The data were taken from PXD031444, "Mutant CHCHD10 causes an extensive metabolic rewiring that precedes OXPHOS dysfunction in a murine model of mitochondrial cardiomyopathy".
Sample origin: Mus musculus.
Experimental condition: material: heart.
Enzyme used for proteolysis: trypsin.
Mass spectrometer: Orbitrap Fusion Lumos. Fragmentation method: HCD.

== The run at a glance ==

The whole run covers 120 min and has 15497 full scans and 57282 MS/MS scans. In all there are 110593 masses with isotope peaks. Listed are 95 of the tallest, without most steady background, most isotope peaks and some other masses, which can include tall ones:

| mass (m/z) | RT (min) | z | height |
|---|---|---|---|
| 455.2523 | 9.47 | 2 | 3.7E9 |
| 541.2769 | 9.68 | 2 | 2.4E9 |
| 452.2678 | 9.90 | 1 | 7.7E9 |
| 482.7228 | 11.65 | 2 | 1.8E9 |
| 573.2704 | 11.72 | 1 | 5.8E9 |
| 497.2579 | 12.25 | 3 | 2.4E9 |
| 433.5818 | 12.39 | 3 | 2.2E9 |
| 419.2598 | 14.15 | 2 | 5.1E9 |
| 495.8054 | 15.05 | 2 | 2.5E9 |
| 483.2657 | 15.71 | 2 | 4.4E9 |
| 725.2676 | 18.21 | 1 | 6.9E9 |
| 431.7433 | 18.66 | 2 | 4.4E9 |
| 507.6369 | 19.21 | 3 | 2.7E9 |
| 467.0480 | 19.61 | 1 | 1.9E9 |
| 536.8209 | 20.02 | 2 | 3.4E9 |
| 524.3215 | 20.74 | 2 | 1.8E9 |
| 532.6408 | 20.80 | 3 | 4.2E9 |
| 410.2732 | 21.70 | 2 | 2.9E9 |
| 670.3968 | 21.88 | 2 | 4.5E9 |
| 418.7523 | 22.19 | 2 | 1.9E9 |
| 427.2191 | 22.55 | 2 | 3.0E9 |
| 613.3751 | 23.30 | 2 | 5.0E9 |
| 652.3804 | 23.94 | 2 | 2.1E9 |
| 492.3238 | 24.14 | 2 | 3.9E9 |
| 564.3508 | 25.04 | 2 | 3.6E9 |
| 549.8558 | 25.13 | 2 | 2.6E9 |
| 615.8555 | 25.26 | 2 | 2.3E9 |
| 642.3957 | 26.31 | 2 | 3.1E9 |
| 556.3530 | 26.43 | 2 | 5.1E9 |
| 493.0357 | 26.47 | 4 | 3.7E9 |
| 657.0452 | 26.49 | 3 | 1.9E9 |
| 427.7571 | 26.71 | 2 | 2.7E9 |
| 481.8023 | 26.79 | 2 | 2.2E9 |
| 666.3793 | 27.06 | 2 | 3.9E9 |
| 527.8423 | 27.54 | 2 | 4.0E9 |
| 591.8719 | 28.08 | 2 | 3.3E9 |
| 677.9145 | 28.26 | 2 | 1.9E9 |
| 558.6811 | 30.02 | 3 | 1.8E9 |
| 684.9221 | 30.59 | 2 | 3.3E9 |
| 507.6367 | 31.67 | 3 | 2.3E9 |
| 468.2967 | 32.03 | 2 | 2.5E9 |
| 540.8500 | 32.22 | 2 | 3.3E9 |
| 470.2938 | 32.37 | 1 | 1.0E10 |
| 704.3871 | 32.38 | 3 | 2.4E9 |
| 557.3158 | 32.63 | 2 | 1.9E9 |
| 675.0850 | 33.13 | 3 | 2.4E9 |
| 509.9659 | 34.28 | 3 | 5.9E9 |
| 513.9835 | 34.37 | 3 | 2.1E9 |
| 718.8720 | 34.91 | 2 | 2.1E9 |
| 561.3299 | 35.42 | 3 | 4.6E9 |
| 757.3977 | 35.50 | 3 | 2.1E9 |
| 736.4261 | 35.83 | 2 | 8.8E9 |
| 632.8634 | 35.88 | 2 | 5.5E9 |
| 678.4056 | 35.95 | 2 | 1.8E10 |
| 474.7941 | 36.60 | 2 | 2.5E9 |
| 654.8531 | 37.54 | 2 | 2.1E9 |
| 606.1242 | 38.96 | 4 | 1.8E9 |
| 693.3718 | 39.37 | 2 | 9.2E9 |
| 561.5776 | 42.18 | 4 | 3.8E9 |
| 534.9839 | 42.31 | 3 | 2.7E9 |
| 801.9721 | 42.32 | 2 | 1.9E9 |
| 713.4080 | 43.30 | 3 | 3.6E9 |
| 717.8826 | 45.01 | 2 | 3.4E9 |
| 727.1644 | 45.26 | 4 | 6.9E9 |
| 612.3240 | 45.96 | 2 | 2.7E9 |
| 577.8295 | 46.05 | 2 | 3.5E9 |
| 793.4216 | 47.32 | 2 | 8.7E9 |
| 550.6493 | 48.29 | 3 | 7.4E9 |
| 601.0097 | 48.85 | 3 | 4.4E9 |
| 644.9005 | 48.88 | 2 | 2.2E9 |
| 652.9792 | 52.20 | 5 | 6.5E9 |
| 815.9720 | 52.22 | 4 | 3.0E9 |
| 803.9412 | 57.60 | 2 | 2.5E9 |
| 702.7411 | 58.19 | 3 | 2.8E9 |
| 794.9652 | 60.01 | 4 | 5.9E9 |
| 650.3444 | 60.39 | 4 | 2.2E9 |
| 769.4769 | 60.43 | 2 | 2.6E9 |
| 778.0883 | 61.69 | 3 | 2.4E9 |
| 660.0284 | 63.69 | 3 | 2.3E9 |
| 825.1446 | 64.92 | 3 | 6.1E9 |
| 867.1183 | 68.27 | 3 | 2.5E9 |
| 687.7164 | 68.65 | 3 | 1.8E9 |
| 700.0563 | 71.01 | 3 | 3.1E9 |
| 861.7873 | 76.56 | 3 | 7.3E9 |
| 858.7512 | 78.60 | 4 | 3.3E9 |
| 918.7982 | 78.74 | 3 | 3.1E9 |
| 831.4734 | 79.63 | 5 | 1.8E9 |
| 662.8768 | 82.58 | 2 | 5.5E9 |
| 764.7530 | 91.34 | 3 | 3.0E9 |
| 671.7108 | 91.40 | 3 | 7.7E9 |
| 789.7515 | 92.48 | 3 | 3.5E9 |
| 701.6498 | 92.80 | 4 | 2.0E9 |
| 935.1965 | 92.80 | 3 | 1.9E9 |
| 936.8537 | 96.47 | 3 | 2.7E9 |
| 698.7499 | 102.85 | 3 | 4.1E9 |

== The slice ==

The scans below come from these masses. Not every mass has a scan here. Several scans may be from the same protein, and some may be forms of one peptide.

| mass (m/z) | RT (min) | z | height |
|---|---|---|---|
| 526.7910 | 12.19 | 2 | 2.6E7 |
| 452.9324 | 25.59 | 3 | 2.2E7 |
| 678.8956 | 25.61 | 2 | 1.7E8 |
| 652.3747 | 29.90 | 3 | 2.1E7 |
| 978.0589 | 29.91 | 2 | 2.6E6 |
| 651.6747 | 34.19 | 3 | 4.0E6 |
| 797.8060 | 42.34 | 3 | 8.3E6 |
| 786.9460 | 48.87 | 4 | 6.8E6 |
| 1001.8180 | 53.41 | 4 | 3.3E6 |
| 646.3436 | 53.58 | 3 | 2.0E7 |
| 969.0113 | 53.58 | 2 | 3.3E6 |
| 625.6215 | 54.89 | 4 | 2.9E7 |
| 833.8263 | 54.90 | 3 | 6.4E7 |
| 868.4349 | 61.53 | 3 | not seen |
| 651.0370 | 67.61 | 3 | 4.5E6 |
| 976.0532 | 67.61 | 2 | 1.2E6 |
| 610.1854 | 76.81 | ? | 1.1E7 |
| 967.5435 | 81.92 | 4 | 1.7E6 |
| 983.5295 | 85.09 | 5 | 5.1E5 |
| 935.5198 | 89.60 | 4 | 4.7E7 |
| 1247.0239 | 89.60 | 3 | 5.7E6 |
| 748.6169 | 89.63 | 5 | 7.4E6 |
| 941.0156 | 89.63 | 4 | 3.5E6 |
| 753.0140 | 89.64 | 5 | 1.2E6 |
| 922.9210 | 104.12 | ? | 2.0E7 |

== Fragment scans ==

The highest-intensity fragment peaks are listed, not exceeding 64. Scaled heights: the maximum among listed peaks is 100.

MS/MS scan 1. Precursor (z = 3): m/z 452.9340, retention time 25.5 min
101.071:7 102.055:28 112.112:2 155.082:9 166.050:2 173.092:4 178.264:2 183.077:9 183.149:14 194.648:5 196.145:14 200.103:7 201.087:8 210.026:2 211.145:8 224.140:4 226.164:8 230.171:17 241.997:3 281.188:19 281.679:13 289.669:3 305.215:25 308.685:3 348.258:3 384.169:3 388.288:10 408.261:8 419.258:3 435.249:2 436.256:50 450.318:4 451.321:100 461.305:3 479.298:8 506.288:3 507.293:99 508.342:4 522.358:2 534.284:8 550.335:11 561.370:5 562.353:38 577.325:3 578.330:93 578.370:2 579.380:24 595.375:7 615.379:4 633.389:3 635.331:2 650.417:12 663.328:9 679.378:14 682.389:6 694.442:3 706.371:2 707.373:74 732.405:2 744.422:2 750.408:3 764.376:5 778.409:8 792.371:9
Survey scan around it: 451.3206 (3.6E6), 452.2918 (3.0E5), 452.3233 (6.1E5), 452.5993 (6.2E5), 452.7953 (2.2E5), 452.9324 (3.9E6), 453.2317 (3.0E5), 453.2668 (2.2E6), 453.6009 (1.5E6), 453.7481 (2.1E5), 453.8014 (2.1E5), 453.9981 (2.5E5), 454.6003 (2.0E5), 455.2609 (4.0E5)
Peptide call: [TMTpro]-MAAEAQK[TMTpro]
Probability correct: 99%
Ions assigned:
- 451.321: y1
- 226.164: y1²⁺
- 579.380: y2
- 650.417: y3
- 436.256: b1
- 507.293: b2
- 578.330: b3
- 707.373: b4
- 778.409: b5
- 561.370: y2-H2O
- 562.353: y2-NH3
- 281.679: y2-NH3²⁺
- 633.389: y3-NH3
- 408.261: a1
- 479.298: a2
- 550.335: a3
- 679.378: a4
- 173.092: int(AE-CO)
- 183.077: int(AE-H2O)
- 200.103: int(AQ)
- 201.087: int(AE)
- 101.071: immonium Q
- 102.055: immonium E
- 305.215: cleaved tag

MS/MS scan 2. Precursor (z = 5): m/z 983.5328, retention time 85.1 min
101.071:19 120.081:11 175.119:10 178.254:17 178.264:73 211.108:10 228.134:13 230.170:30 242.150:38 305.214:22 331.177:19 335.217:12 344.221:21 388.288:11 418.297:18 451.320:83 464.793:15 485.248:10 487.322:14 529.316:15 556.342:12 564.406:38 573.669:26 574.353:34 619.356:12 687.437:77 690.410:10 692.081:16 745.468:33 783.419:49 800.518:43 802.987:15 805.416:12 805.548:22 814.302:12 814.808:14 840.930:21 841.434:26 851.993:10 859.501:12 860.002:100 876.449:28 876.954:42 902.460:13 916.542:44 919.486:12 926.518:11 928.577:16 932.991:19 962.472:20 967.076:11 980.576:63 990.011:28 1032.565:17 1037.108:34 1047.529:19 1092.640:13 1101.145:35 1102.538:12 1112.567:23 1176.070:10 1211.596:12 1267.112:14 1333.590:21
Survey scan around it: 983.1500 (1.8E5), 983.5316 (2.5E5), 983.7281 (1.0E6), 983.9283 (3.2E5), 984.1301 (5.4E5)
Peptide call: [TMTpro]-M[Oxidation]VSLLQEK[TMTpro]NDLQLQVQAEQDNLADAEERC[Carbamidomethyl]DQLIK[TMTpro]
Probability correct: 90%
Ions assigned:
- 451.320: y1
- 564.406: y2
- 805.548: y4
- 783.419: y10²⁺
- 840.930: y11²⁺
- 876.449: y12²⁺
- 932.991: y13²⁺
- 990.011: y14²⁺
- 1047.529: y15²⁺
- 1176.070: y17²⁺
- 1211.596: y18²⁺
- 1267.112: y19-NH3²⁺
- 487.322: b2-CH4SO
- 574.353: b3-CH4SO
- 687.437: b4-CH4SO
- 800.518: b5-CH4SO
- 928.577: b6-CH4SO
- 690.410: int(QEK[TMTpro])
- 101.071: immonium Q
- 305.214: cleaved tag
- 841.434: y11²⁺ iso1
- 876.954: y12²⁺ iso1

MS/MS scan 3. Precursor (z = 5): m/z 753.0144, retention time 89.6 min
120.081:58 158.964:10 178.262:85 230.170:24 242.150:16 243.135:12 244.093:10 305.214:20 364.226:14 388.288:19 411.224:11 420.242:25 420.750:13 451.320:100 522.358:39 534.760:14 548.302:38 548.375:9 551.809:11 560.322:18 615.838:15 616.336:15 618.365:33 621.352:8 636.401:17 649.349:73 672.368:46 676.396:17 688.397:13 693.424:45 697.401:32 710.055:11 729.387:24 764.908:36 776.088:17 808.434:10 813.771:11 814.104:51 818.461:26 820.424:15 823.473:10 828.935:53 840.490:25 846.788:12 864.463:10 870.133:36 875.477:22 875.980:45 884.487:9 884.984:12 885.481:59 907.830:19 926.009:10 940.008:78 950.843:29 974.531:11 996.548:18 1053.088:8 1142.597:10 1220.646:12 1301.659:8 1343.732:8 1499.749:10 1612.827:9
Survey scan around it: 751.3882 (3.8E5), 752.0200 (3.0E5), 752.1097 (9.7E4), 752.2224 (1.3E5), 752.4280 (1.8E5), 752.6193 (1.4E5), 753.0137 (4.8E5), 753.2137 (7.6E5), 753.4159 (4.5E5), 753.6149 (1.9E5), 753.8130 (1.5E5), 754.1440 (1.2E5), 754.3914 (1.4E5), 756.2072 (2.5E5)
Peptide call: [TMTpro]-DQTPGK[TMTpro]GTLEDQIIQANPALEAFGNAK[TMTpro] plus a sodium ion in place of a proton (+21.982 Da), site not determined
Probability correct: 90%
Ions assigned:
- 451.320: y1
- 522.358: y2
- 636.401: y3
- 693.424: y4
- 840.490: y5
- 420.750: y5²⁺
- 1343.732: y10
- 672.368: y10²⁺
- 729.387: y11²⁺
- 764.908: y12²⁺
- 828.935: y13²⁺
- 885.481: y14²⁺
- 420.242: b1
- 548.302: b2
- 649.349: b3
- 618.365: b6²⁺
- 697.401: b8²⁺
- 818.461: b10²⁺
- 875.980: b11²⁺
- 940.008: b12²⁺
- 996.548: b13²⁺
- 1053.088: b14²⁺
- 676.396: y4-NH3
- 823.473: y5-NH3
- 820.424: y13-NH3²⁺
- 688.397: b8-H2O²⁺
- 621.352: a3
- 242.150: int(QI)
- 243.135: int(LE)
- 244.093: int(DQ)
- 120.081: immonium F
- 305.214: cleaved tag

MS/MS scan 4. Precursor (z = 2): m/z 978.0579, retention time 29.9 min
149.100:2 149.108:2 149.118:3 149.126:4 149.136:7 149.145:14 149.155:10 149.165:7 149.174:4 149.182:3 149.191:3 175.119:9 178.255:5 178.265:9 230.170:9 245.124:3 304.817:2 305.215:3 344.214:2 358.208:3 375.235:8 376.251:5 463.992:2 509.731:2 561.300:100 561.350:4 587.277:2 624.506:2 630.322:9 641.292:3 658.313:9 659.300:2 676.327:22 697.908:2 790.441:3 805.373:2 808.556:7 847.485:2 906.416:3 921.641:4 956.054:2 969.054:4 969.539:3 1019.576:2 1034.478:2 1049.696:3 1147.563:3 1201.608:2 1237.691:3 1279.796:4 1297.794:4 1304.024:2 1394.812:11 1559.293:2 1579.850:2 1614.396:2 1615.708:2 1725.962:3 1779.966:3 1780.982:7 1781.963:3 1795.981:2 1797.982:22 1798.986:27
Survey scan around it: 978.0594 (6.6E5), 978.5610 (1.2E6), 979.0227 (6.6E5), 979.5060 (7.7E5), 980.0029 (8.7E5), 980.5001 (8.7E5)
Peptide call: [TMTpro]-AK[TMTpro]LQTEN[Deamidated]GELSR
Probability correct: 99%
Ions assigned:
- 175.119: y1
- 375.235: y3
- 561.300: y5
- 676.327: y6
- 805.373: y7
- 906.416: y8
- 1034.478: y9
- 1147.563: y10
- 1579.850: y11
- 790.441: y11²⁺
- 376.251: b1
- 808.556: b2
- 921.641: b3
- 1049.696: b4
- 1279.796: b6
- 1394.812: b7
- 697.908: b7²⁺
- 847.485: b10²⁺
- 1780.982: b11
- 245.124: y2-NH3
- 358.208: y3-NH3
- 658.313: y6-H2O
- 659.300: y6-NH3
- 969.054: parent-H2O²⁺
- 969.539: parent-NH3²⁺
- 305.215: cleaved tag

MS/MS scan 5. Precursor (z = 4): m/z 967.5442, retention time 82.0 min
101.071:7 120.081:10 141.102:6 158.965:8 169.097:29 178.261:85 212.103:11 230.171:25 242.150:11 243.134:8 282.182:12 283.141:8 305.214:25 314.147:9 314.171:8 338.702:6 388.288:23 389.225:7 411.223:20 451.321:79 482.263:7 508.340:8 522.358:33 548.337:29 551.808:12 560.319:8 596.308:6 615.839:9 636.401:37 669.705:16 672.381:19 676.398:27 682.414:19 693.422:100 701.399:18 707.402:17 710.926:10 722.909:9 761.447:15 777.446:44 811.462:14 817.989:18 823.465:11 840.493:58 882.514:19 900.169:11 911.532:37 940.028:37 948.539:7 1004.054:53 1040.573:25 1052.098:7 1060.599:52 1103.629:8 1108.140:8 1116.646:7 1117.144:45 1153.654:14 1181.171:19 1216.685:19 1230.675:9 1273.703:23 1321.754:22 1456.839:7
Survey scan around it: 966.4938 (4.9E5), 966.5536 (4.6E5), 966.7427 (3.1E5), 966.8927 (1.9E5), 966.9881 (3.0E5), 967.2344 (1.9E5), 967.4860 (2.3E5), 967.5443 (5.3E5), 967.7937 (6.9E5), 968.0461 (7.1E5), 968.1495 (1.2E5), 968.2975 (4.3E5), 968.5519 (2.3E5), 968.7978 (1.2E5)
Against scan 3, the neutral mass is about 106.11 Da heavier. Recurring here: that scan's y1, y2, y3, y4 and y5.
Peptide call: [TMTpro]-KDQTPGK[TMTpro]GTLEDQIIQANPALEAFGNAK[TMTpro]
Probability correct: 75%
Next best: K[TMTpro]DQTPGK[TMTpro]GTLEDQIIQANPALEAFGNAK[TMTpro], 20%
Localization is not certain.
Ions assigned for the first candidate:
- 451.321: y1
- 522.358: y2
- 636.401: y3
- 693.422: y4
- 840.493: y5
- 911.532: y6
- 1040.573: y7
- 1153.654: y8
- 1321.754: y10
- 548.337: b2
- 676.398: b3
- 338.702: b3²⁺
- 777.446: b4
- 389.225: b4²⁺
- 682.414: b7²⁺
- 710.926: b8²⁺
- 761.447: b9²⁺
- 817.989: b10²⁺
- 882.514: b11²⁺
- 940.028: b12²⁺
- 1004.054: b13²⁺
- 669.705: b13³⁺
- 1060.599: b14²⁺
- 707.402: b14³⁺
- 1117.144: b15²⁺
- 1181.171: b16²⁺
- 1216.685: b17²⁺
- 811.462: b17³⁺
- 1273.703: b18²⁺
- 823.465: y5-NH3
- 1108.140: b15-H2O²⁺
- 141.102: int(PA-CO)
- 169.097: int(PA)
- 212.103: int(NP)
- 242.150: int(QI)
- 243.134: int(LE)
- 282.182: int(PAL)
- 283.141: int(ANP)
- 314.147: int(QAN)
- 314.171: int(ALE)
- 411.223: int(PALE)
- 482.263: int(PALEA)
- 101.071: immonium Q
- 120.081: immonium F
- 305.214: cleaved tag

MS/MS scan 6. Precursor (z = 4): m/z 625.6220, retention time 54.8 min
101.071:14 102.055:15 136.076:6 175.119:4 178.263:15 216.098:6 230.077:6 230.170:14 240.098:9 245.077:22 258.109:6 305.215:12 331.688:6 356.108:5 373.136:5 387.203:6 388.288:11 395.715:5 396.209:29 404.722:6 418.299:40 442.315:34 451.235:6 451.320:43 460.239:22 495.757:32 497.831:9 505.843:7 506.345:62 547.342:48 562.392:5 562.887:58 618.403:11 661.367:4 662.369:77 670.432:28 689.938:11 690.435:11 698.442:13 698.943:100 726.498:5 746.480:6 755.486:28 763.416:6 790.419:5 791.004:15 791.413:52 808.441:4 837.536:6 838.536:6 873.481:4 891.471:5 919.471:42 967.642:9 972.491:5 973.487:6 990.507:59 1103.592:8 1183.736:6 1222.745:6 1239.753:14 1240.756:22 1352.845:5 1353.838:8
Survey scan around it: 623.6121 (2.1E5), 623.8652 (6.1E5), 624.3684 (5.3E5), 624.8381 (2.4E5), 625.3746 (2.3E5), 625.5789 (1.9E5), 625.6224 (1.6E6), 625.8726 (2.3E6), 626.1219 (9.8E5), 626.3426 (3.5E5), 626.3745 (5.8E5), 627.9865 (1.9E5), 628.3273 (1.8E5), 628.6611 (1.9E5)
Peptide call: [TMTpro]-IEDEQALGSQLQK[TMTpro]K[TMTpro]
Probability correct: 99%
Ions assigned:
- 451.320: y1
- 442.315: y2²⁺
- 506.345: y3²⁺
- 562.887: y4²⁺
- 670.432: y6²⁺
- 698.943: y7²⁺
- 755.486: y8²⁺
- 791.004: y9²⁺
- 418.299: b1
- 547.342: b2
- 662.369: b3
- 791.413: b4
- 919.471: b5
- 990.507: b6
- 1103.592: b7
- 497.831: y3-NH3²⁺
- 618.403: y5-NH3²⁺
- 689.938: y7-H2O²⁺
- 690.435: y7-NH3²⁺
- 746.480: y8-H2O²⁺
- 972.491: b6-H2O
- 973.487: b6-NH3
- 763.416: a4
- 891.471: a5
- 216.098: int(SQ)
- 240.098: int(EQ-H2O)
- 245.077: int(ED)
- 258.109: int(EQ)
- 373.136: int(DEQ)
- 101.071: immonium Q
- 102.055: immonium E
- 305.215: cleaved tag

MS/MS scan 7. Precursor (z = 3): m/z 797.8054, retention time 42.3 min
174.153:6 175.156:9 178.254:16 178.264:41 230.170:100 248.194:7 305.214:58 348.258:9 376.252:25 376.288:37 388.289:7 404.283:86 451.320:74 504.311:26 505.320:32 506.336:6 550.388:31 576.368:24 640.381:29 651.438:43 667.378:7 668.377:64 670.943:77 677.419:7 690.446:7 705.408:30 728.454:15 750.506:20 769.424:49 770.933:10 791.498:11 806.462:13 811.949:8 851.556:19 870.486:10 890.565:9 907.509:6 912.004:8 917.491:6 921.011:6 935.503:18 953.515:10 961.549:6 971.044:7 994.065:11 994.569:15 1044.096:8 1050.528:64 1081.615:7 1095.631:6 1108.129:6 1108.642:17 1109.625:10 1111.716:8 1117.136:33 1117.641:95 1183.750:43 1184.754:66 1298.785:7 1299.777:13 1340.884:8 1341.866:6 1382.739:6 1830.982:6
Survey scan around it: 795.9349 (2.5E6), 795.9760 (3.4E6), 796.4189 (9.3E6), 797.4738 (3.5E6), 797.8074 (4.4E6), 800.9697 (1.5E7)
Peptide call: [TMTpro]-VTAETEN[Deamidated]GK[TMTpro]TVTVK[TMTpro] selected as M+1
Probability correct: 90%
Ions assigned:
- 451.320: y1
- 550.388: y2
- 651.438: y3
- 750.506: y4
- 851.556: y5
- 1340.884: y7
- 670.943: y7²⁺
- 728.454: y8²⁺
- 994.065: y13²⁺
- 404.283: b1
- 576.368: b3
- 705.408: b4
- 806.462: b5
- 935.503: b6
- 1050.528: b7
- 870.486: b11²⁺
- 921.011: b12²⁺
- 917.491: b6-H2O
- 811.949: b10-H2O²⁺
- 912.004: b12-H2O²⁺
- 961.549: b13-H2O²⁺
- 376.288: a1
- 677.419: a4
- 907.509: a6
- 690.446: int(GK[TMTpro]TV)
- 305.214: cleaved tag
- 994.569: y13²⁺ iso1

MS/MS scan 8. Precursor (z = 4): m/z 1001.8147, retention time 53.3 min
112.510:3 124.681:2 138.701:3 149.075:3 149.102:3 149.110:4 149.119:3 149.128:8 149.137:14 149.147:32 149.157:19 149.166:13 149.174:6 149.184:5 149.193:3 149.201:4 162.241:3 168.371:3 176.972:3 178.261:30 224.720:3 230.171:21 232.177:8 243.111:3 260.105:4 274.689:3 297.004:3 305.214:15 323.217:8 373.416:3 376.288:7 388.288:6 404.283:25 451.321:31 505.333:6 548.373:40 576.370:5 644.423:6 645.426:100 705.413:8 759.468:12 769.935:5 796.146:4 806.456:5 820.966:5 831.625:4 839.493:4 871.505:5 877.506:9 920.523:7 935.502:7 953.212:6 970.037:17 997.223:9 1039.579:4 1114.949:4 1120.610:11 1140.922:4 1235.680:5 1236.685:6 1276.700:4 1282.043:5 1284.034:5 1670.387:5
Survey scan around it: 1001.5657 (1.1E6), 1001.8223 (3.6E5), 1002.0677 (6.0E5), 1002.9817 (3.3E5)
Peptide call: [TMTpro]-VTAETENGK[TMTpro]TVTVK[TMTpro]EDQVM[Oxidation]QQNPPK[TMTpro]
Probability correct: 99%
Ions assigned:
- 451.321: y1
- 548.373: y2
- 274.689: y2²⁺
- 645.426: y3
- 323.217: y3²⁺
- 759.468: y4
- 404.283: b1
- 505.333: b2
- 576.370: b3
- 705.413: b4
- 806.456: b5
- 935.502: b6
- 769.935: b9²⁺
- 920.523: b12²⁺
- 997.223: b19³⁺
- 1120.610: b22³⁺
- 376.288: a1
- 243.111: int(QN)
- 305.214: cleaved tag

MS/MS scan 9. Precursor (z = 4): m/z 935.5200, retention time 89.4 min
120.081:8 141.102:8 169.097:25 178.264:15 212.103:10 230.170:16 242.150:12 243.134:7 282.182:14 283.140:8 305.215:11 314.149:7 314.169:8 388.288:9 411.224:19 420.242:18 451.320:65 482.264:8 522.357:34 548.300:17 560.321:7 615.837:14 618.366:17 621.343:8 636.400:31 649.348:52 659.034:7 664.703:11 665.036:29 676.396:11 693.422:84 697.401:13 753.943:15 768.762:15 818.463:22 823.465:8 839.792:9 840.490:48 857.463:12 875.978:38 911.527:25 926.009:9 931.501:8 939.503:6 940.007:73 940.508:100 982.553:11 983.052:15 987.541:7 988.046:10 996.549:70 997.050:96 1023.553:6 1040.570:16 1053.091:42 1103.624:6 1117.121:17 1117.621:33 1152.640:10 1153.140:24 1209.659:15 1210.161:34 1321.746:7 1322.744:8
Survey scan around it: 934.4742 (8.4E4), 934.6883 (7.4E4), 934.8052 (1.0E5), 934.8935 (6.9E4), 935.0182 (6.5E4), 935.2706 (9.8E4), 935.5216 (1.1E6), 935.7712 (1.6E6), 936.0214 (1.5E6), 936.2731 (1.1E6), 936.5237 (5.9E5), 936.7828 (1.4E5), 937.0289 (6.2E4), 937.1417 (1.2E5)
Relative to scan 3, this peptide measures about 21.98 Da lighter. Recurring here: scan 3's b12²⁺, b13²⁺, b14²⁺, y1, y2, y3, y4 and y5. Moved by the same mass: that scan's y10 to 1321.746.
Peptide call: [TMTpro]-DQTPGK[TMTpro]GTLEDQIIQANPALEAFGNAK[TMTpro]
Probability correct: 99%
Ions assigned:
- 451.320: y1
- 522.357: y2
- 636.400: y3
- 693.422: y4
- 840.490: y5
- 911.527: y6
- 1040.570: y7
- 1321.746: y10
- 420.242: b1
- 548.300: b2
- 649.348: b3
- 618.366: b6²⁺
- 697.401: b8²⁺
- 753.943: b9²⁺
- 818.463: b10²⁺
- 875.978: b11²⁺
- 940.007: b12²⁺
- 996.549: b13²⁺
- 1053.091: b14²⁺
- 1117.121: b15²⁺
- 1152.640: b16²⁺
- 1209.659: b17²⁺
- 676.396: y4-NH3
- 823.465: y5-NH3
- 1023.553: y7-NH3
- 931.501: b12-NH3²⁺
- 987.541: b13-H2O²⁺
- 141.102: int(PA-CO)
- 169.097: int(PA)
- 212.103: int(NP)
- 242.150: int(QI)
- 243.134: int(LE)
- 282.182: int(PAL)
- 283.140: int(ANP)
- 314.169: int(ALE)
- 411.224: int(PALE)
- 482.264: int(PALEA)
- 120.081: immonium F
- 305.215: cleaved tag
- 940.508: b12²⁺ iso1
- 988.046: b13-H2O²⁺ iso1
- 997.050: b13²⁺ iso1
- 1117.621: b15²⁺ iso1
- 1153.140: b16²⁺ iso1
- 1210.161: b17²⁺ iso1
- 1322.744: y10 iso1

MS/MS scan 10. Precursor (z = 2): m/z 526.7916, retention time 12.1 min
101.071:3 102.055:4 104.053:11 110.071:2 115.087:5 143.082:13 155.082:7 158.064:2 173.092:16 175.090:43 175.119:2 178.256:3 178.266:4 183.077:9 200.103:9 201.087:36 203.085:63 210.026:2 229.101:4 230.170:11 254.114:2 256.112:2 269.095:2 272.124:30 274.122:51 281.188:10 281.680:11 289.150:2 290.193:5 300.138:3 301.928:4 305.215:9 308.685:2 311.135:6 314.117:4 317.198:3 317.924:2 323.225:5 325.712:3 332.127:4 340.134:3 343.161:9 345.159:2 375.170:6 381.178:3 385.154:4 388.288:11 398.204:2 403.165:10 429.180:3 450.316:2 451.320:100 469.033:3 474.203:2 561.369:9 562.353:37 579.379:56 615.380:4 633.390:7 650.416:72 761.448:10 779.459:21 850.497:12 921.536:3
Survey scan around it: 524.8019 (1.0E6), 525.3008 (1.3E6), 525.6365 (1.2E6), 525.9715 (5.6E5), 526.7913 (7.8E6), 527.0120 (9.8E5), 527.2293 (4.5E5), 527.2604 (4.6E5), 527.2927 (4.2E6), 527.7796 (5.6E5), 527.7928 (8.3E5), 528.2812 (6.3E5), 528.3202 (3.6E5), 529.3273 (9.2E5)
Compared with scan 1, the neutral mass is about 304.21 Da lighter. Shared peaks include that scan's y1, y2 and y3. Shifted by that mass: scan 1's b2 to 203.085, b3 to 274.122, b4 to 403.165, b5 to 474.203.
Peptide call: MAAEAQK[TMTpro]
Probability correct: 99%
Ions assigned:
- 451.320: y1
- 579.379: y2
- 650.416: y3
- 779.459: y4
- 850.497: y5
- 921.536: y6
- 203.085: b2
- 274.122: b3
- 403.165: b4
- 474.203: b5
- 561.369: y2-H2O
- 562.353: y2-NH3
- 633.390: y3-NH3
- 761.448: y4-H2O
- 256.112: b3-H2O
- 385.154: b4-H2O
- 175.090: a2
- 375.170: a4
- 115.087: int(AA-CO)
- 143.082: int(AA)
- 173.092: int(AE-CO)
- 183.077: int(AE-H2O)
- 200.103: int(AQ)
- 201.087: int(AE)
- 254.114: int(AAE-H2O)
- 272.124: int(AAE)
- 343.161: int(AAEA)
- 101.071: immonium Q
- 102.055: immonium E
- 104.053: immonium M
- 305.215: cleaved tag

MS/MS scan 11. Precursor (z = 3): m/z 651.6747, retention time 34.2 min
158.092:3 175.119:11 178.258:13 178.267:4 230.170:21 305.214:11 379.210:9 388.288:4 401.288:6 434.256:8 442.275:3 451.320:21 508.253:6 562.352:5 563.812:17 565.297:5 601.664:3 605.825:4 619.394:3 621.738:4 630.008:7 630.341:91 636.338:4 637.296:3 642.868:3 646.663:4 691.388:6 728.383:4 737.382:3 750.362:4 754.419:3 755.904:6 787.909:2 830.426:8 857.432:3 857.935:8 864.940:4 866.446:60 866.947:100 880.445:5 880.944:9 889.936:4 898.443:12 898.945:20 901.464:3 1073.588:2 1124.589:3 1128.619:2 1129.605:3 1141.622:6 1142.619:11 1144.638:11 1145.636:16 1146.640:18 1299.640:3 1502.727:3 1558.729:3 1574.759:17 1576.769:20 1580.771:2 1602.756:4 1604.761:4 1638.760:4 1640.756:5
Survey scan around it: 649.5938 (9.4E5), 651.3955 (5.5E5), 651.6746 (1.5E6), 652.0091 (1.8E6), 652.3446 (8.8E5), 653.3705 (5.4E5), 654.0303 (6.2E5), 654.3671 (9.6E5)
Peptide call: [TMTpro]-EMATM[Oxidation]K[TMTpro]EEFGR
Probability correct: 90%
Ions assigned:
- 175.119: y1
- 379.210: y3
- 508.253: y4
- 637.296: y5
- 434.256: b1
- 565.297: b2
- 636.338: b3
- 737.382: b4
- 787.909: b8²⁺
- 158.092: y1-NH3
- 1502.727: y10-NH3
- 880.944: b10-H2O²⁺
- 630.341: parent-CH4SO³⁺
- 305.214: cleaved tag

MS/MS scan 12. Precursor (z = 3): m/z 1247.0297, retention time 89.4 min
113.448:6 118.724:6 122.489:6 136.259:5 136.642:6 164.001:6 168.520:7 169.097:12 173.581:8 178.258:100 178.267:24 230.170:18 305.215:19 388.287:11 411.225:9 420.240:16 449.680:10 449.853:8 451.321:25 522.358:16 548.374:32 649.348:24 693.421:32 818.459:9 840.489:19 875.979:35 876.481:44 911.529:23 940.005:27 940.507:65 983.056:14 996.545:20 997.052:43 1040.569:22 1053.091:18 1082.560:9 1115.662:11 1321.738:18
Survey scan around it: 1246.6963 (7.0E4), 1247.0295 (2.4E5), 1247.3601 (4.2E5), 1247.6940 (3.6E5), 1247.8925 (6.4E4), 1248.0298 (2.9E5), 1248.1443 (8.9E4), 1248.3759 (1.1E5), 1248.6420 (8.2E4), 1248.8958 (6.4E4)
The same neutral mass as scan 9, at another charge and at about the same time. Shared peaks include scan 9's b14²⁺, y1, y2, y4, y5, y6, y7 and y10.
Peptide call: [TMTpro]-DQTPGK[TMTpro]GTLEDQIIQANPALEAFGNAK[TMTpro]
Probability correct: 99%
Ions assigned:
- 451.321: y1
- 522.358: y2
- 693.421: y4
- 840.489: y5
- 911.529: y6
- 1040.569: y7
- 1321.738: y10
- 420.240: b1
- 649.348: b3
- 818.459: b10²⁺
- 875.979: b11²⁺
- 940.005: b12²⁺
- 996.545: b13²⁺
- 1053.091: b14²⁺
- 411.225: int(PALE)
- 305.215: cleaved tag
- 876.481: b11²⁺ iso1
- 997.052: b13²⁺ iso1

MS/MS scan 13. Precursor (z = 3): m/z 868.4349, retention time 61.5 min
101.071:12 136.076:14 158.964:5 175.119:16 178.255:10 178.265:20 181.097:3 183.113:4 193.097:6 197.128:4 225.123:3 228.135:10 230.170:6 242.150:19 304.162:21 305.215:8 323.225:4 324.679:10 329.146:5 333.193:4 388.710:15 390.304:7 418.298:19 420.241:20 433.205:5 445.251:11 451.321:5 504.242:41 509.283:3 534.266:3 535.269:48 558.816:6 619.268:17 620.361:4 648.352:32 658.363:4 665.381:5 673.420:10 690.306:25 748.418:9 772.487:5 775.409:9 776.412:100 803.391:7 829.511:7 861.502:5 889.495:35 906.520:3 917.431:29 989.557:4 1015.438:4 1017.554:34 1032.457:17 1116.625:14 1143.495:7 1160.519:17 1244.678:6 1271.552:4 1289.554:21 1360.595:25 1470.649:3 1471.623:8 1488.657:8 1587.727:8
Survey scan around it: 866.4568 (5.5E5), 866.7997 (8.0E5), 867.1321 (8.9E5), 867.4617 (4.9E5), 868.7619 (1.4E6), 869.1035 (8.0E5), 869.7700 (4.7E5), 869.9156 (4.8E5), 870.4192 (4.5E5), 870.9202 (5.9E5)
Peptide call: [TMTpro]-NDLQLQVQAEQDNLADAEER
Probability correct: 98%
Ions assigned:
- 175.119: y1
- 304.162: y2
- 433.205: y3
- 504.242: y4
- 619.268: y5
- 690.306: y6
- 803.391: y7
- 917.431: y8
- 1032.457: y9
- 1160.519: y10
- 1289.554: y11
- 1360.595: y12
- 1488.657: y13
- 1587.727: y14
- 1015.438: y9-NH3
- 1143.495: y10-NH3
- 1271.552: y11-H2O
- 1470.649: y13-H2O
- 1471.623: y13-NH3
- 329.146: int(QAE)
- 101.071: immonium Q
- 305.215: cleaved tag

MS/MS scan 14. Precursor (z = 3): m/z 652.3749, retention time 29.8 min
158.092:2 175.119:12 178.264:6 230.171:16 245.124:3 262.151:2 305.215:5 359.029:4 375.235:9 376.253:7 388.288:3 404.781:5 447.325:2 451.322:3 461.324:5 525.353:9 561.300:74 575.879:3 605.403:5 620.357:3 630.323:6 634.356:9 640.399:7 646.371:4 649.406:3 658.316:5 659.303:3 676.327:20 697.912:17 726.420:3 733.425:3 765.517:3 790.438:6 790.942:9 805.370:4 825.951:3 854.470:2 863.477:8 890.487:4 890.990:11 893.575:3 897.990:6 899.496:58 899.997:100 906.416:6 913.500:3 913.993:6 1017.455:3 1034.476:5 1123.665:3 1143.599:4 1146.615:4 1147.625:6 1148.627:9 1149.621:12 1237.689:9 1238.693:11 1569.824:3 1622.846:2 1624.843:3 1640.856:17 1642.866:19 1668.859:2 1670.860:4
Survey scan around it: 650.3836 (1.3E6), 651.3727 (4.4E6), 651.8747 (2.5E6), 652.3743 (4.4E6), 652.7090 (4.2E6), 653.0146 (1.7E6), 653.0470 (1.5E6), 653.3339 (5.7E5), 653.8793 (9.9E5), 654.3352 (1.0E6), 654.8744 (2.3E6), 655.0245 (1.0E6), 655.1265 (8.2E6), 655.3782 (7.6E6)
The same neutral mass as scan 4, at another charge and at about the same time. Recurring here: scan 4's y1, y3, y5, y6, y7, y8, y9 and y11²⁺.
Peptide call: [TMTpro]-AK[TMTpro]LQTEN[Deamidated]GELSR
Probability correct: 99%
Ions assigned:
- 175.119: y1
- 262.151: y2
- 375.235: y3
- 561.300: y5
- 676.327: y6
- 805.370: y7
- 906.416: y8
- 1034.476: y9
- 790.438: y11²⁺
- 376.253: b1
- 404.781: b2²⁺
- 461.324: b3²⁺
- 525.353: b4²⁺
- 575.879: b5²⁺
- 640.399: b6²⁺
- 697.912: b7²⁺
- 726.420: b8²⁺
- 790.942: b9²⁺
- 158.092: y1-NH3
- 245.124: y2-NH3
- 658.316: y6-H2O
- 659.303: y6-NH3
- 1017.455: y9-NH3
- 646.371: parent-H2O³⁺
- 305.215: cleaved tag

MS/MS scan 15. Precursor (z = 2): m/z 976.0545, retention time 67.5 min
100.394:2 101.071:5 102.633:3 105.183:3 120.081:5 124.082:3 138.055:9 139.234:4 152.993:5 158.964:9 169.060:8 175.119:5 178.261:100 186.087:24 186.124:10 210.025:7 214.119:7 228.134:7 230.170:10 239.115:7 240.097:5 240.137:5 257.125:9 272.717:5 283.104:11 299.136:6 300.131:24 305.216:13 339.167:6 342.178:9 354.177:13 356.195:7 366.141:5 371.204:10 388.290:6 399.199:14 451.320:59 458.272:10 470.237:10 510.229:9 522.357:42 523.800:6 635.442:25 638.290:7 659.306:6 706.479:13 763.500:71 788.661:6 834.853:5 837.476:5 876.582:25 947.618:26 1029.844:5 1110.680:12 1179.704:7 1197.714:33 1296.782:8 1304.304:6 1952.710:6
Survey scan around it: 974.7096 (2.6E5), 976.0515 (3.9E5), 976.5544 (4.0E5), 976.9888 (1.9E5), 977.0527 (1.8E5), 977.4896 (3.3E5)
Peptide call: GQNVQQVSYAIGALAK[TMTpro]
Probability correct: 99%
Ions assigned:
- 451.320: y1
- 522.357: y2
- 635.442: y3
- 706.479: y4
- 763.500: y5
- 876.582: y6
- 947.618: y7
- 1110.680: y8
- 1197.714: y9
- 1296.782: y10
- 186.087: b2
- 300.131: b3
- 399.199: b4
- 1179.704: y9-H2O
- 169.060: b2-NH3
- 283.104: b3-NH3
- 510.229: b5-NH3
- 638.290: b6-NH3
- 371.204: a4
- 186.124: int(NV-CO)
- 214.119: int(NV)
- 228.134: int(VQ)
- 257.125: int(QQ)
- 342.178: int(QNV)
- 356.195: int(VQQ)
- 470.237: int(QNVQ)
- 101.071: immonium Q
- 305.216: cleaved tag

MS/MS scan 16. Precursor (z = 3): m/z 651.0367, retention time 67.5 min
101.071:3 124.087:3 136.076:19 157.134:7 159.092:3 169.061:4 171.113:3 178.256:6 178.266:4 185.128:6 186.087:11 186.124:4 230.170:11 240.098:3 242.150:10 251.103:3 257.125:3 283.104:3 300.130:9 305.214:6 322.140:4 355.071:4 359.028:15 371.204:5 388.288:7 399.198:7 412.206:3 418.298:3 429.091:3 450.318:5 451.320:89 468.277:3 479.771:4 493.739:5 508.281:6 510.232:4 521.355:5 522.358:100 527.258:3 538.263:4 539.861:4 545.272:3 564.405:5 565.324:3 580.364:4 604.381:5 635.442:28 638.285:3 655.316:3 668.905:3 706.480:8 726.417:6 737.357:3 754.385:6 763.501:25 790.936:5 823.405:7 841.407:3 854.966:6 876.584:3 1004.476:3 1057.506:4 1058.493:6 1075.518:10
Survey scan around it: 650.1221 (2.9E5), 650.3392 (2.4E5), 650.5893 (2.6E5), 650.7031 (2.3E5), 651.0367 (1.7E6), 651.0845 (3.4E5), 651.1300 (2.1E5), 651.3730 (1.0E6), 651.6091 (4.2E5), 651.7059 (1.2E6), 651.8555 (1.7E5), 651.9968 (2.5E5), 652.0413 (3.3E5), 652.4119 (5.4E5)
Same neutral mass as scan 15, in a different charge state and at about the same time. Shared peaks include scan 15's b3, b4, y1, y2, y3, y4, y5 and y6.
Peptide call: GQNVQQVSYAIGALAK[TMTpro]
Probability correct: 99%
Ions assigned:
- 451.320: y1
- 522.358: y2
- 635.442: y3
- 706.480: y4
- 763.501: y5
- 876.584: y6
- 186.087: b2
- 300.130: b3
- 399.198: b4
- 527.258: b5
- 655.316: b6
- 754.385: b7
- 1004.476: b9
- 1075.518: b10
- 169.061: b2-NH3
- 283.104: b3-NH3
- 510.232: b5-NH3
- 638.285: b6-NH3
- 737.357: b7-NH3
- 823.405: b8-H2O
- 1057.506: b10-H2O
- 1058.493: b10-NH3
- 371.204: a4
- 157.134: int(AI-CO)
- 171.113: int(IG)
- 185.128: int(AI)
- 242.150: int(AIG)
- 251.103: int(SY)
- 257.125: int(QQ)
- 322.140: int(SYA)
- 101.071: immonium Q
- 136.076: immonium Y
- 305.214: cleaved tag

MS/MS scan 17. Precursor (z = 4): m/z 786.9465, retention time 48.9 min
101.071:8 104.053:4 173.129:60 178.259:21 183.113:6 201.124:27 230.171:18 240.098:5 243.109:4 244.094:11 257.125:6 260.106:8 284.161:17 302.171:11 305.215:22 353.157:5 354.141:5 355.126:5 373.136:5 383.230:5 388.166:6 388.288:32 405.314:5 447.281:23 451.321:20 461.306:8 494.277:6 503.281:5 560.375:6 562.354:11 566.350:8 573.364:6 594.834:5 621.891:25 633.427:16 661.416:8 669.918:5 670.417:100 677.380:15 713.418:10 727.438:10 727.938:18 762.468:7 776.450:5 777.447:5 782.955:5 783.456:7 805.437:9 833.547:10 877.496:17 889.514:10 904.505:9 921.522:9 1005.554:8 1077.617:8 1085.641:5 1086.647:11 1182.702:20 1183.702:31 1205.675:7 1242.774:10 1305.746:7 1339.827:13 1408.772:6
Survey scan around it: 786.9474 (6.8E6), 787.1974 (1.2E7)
Peptide call: TVTVK[TMTpro]EDQVMQQNPPK[TMTpro]FDK[TMTpro]
Probability correct: 99%
Ions assigned:
- 451.321: y1
- 566.350: y2
- 713.418: y3
- 573.364: y4²⁺
- 1242.774: y5
- 621.891: y5²⁺
- 1339.827: y6
- 670.417: y6²⁺
- 447.281: y6³⁺
- 727.438: y7²⁺
- 201.124: b2
- 302.171: b3
- 833.547: b5
- 1077.617: b7
- 1205.675: b8
- 661.416: y6-H2O²⁺
- 782.955: y8-NH3²⁺
- 183.113: b2-H2O
- 284.161: b3-H2O
- 383.230: b4-H2O
- 173.129: a2
- 243.109: int(QN)
- 244.094: int(DQ)
- 257.125: int(QQ)
- 260.106: int(MQ)
- 355.126: int(EDQ-H2O)
- 373.136: int(EDQ)
- 388.166: int(MQQ)
- 562.354: int(K[TMTpro]E)
- 633.427: int(TVK[TMTpro])
- 677.380: int(K[TMTpro]ED)
- 762.468: int(TVK[TMTpro]E)
- 776.450: int(VK[TMTpro]ED)
- 805.437: int(K[TMTpro]EDQ)
- 889.514: int(PPK[TMTpro]FD)
- 101.071: immonium Q
- 104.053: immonium M
- 305.215: cleaved tag
- 783.456: y8-NH3²⁺ iso1

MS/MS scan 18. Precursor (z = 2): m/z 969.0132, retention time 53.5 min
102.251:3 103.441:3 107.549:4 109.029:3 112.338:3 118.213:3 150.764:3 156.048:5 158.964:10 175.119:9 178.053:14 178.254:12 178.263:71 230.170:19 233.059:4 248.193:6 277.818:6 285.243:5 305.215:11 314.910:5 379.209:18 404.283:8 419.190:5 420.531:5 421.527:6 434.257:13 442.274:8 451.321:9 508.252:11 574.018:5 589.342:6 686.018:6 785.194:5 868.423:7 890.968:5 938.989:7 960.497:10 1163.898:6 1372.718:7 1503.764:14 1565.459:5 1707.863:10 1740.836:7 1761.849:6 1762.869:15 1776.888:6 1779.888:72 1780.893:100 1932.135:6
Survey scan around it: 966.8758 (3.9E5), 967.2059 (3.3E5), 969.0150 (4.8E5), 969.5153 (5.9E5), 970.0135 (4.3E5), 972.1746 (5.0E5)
Compared with scan 11, the neutral mass is about 15.99 Da lighter. Shared peaks include that scan's b1, y1, y3 and y4.
Peptide call: [TMTpro]-EMATMK[TMTpro]EEFGR
Probability correct: 99%
Ions assigned:
- 175.119: y1
- 379.209: y3
- 508.252: y4
- 1372.718: y9
- 1503.764: y10
- 434.257: b1
- 868.423: b5
- 960.497: parent-NH3²⁺
- 305.215: cleaved tag

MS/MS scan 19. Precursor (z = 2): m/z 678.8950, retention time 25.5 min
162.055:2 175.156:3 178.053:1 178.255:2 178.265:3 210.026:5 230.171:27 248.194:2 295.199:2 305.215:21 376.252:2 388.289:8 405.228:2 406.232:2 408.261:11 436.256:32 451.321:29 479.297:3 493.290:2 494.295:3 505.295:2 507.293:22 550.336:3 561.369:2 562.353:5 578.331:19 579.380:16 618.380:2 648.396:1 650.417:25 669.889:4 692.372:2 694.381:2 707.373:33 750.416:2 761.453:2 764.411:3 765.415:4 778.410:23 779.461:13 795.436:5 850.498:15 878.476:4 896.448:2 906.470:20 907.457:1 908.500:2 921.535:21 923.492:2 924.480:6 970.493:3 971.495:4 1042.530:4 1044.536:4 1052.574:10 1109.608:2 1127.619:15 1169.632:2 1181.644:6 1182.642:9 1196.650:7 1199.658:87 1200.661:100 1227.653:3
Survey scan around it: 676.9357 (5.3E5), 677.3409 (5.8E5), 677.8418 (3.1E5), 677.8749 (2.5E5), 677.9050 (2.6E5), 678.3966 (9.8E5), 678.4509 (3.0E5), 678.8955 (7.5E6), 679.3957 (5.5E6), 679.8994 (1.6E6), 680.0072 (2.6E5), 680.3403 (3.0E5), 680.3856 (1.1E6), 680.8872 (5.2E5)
Same neutral mass as scan 1, at another charge and at about the same time. Shared peaks include that scan's b1, b2, b3, b4, b5, y1, y2 and y3.
Peptide call: [TMTpro]-MAAEAQK[TMTpro]
Probability correct: 99%
Ions assigned:
- 451.321: y1
- 579.380: y2
- 650.417: y3
- 779.461: y4
- 850.498: y5
- 921.535: y6
- 436.256: b1
- 507.293: b2
- 578.331: b3
- 707.373: b4
- 778.410: b5
- 906.470: b6
- 561.369: y2-H2O
- 562.353: y2-NH3
- 761.453: y4-H2O
- 408.261: a1
- 479.297: a2
- 550.336: a3
- 750.416: a5
- 878.476: a6
- 669.889: parent-H2O²⁺
- 305.215: cleaved tag

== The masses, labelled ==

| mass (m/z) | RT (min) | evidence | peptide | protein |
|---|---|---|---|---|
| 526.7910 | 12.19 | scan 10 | MAAEAQK[TMTpro] | Myh7 |
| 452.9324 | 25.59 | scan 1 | [TMTpro]-MAAEAQK[TMTpro] | Myh7 |
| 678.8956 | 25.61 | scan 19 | [TMTpro]-MAAEAQK[TMTpro] | Myh7 |
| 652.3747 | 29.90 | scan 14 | [TMTpro]-AK[TMTpro]LQTEN[Deamidated]GELSR | Myh7 |
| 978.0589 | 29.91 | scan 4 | [TMTpro]-AK[TMTpro]LQTEN[Deamidated]GELSR | Myh7 |
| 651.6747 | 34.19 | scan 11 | [TMTpro]-EMATM[Oxidation]K[TMTpro]EEFGR | Myh7 |
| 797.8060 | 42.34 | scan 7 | [TMTpro]-VTAETEN[Deamidated]GK[TMTpro]TVTVK[TMTpro] selected as M+1 | Myh7 |
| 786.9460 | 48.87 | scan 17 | TVTVK[TMTpro]EDQVMQQNPPK[TMTpro]FDK[TMTpro] | Myh7 |
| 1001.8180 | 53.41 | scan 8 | [TMTpro]-VTAETENGK[TMTpro]TVTVK[TMTpro]EDQVM[Oxidation]QQNPPK[TMTpro] | Myh7 |
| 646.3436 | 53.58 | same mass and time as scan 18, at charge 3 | [TMTpro]-EMATMK[TMTpro]EEFGR | Myh7 |
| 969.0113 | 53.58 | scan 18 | [TMTpro]-EMATMK[TMTpro]EEFGR | Myh7 |
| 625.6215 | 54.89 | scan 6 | [TMTpro]-IEDEQALGSQLQK[TMTpro]K[TMTpro] | Myh7 |
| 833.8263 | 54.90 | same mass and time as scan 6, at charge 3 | [TMTpro]-IEDEQALGSQLQK[TMTpro]K[TMTpro] | Myh7 |
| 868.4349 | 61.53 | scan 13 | [TMTpro]-NDLQLQVQAEQDNLADAEER | Myh7 |
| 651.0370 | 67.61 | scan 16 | GQNVQQVSYAIGALAK[TMTpro] | Myh7 |
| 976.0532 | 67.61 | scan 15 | GQNVQQVSYAIGALAK[TMTpro] | Myh7 |
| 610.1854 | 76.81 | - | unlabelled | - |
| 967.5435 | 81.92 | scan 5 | [TMTpro]-KDQTPGK[TMTpro]GTLEDQIIQANPALEAFGNAK[TMTpro] (site uncertain) | Myh7 |
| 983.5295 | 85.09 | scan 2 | [TMTpro]-M[Oxidation]VSLLQEK[TMTpro]NDLQLQVQAEQDNLADAEERC[Carbamidomethyl]DQLIK[TMTpro] | Myh7 |
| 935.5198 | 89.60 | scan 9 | [TMTpro]-DQTPGK[TMTpro]GTLEDQIIQANPALEAFGNAK[TMTpro] | Myh7 |
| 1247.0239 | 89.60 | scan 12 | [TMTpro]-DQTPGK[TMTpro]GTLEDQIIQANPALEAFGNAK[TMTpro] | Myh7 |
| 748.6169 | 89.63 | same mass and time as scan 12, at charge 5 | [TMTpro]-DQTPGK[TMTpro]GTLEDQIIQANPALEAFGNAK[TMTpro] | Myh7 |
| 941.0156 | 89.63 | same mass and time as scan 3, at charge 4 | [TMTpro]-DQTPGK[TMTpro]GTLEDQIIQANPALEAFGNAK[TMTpro] with a sodium ion in place of a proton (+21.982 Da); the site is not settled | Myh7 |
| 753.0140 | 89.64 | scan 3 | [TMTpro]-DQTPGK[TMTpro]GTLEDQIIQANPALEAFGNAK[TMTpro] and a sodium ion in place of a proton (+21.982 Da), position not fixed by the fragments | Myh7 |
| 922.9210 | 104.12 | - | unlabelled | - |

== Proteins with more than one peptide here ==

- Scans 1, 2, 3, 4, 5, 6, 7, 8, 9, 10, 11, 12, 13, 14, 15, 16, 17, 18 and 19: 12 peptides of Myosin-7 (Myh7, Q91Z83). These scans cover residues 59-86, 207-234, 414-429, 848-858, 877-910, 1094-1107, 1278-1289 and 1635-1641 of its 1935 residues.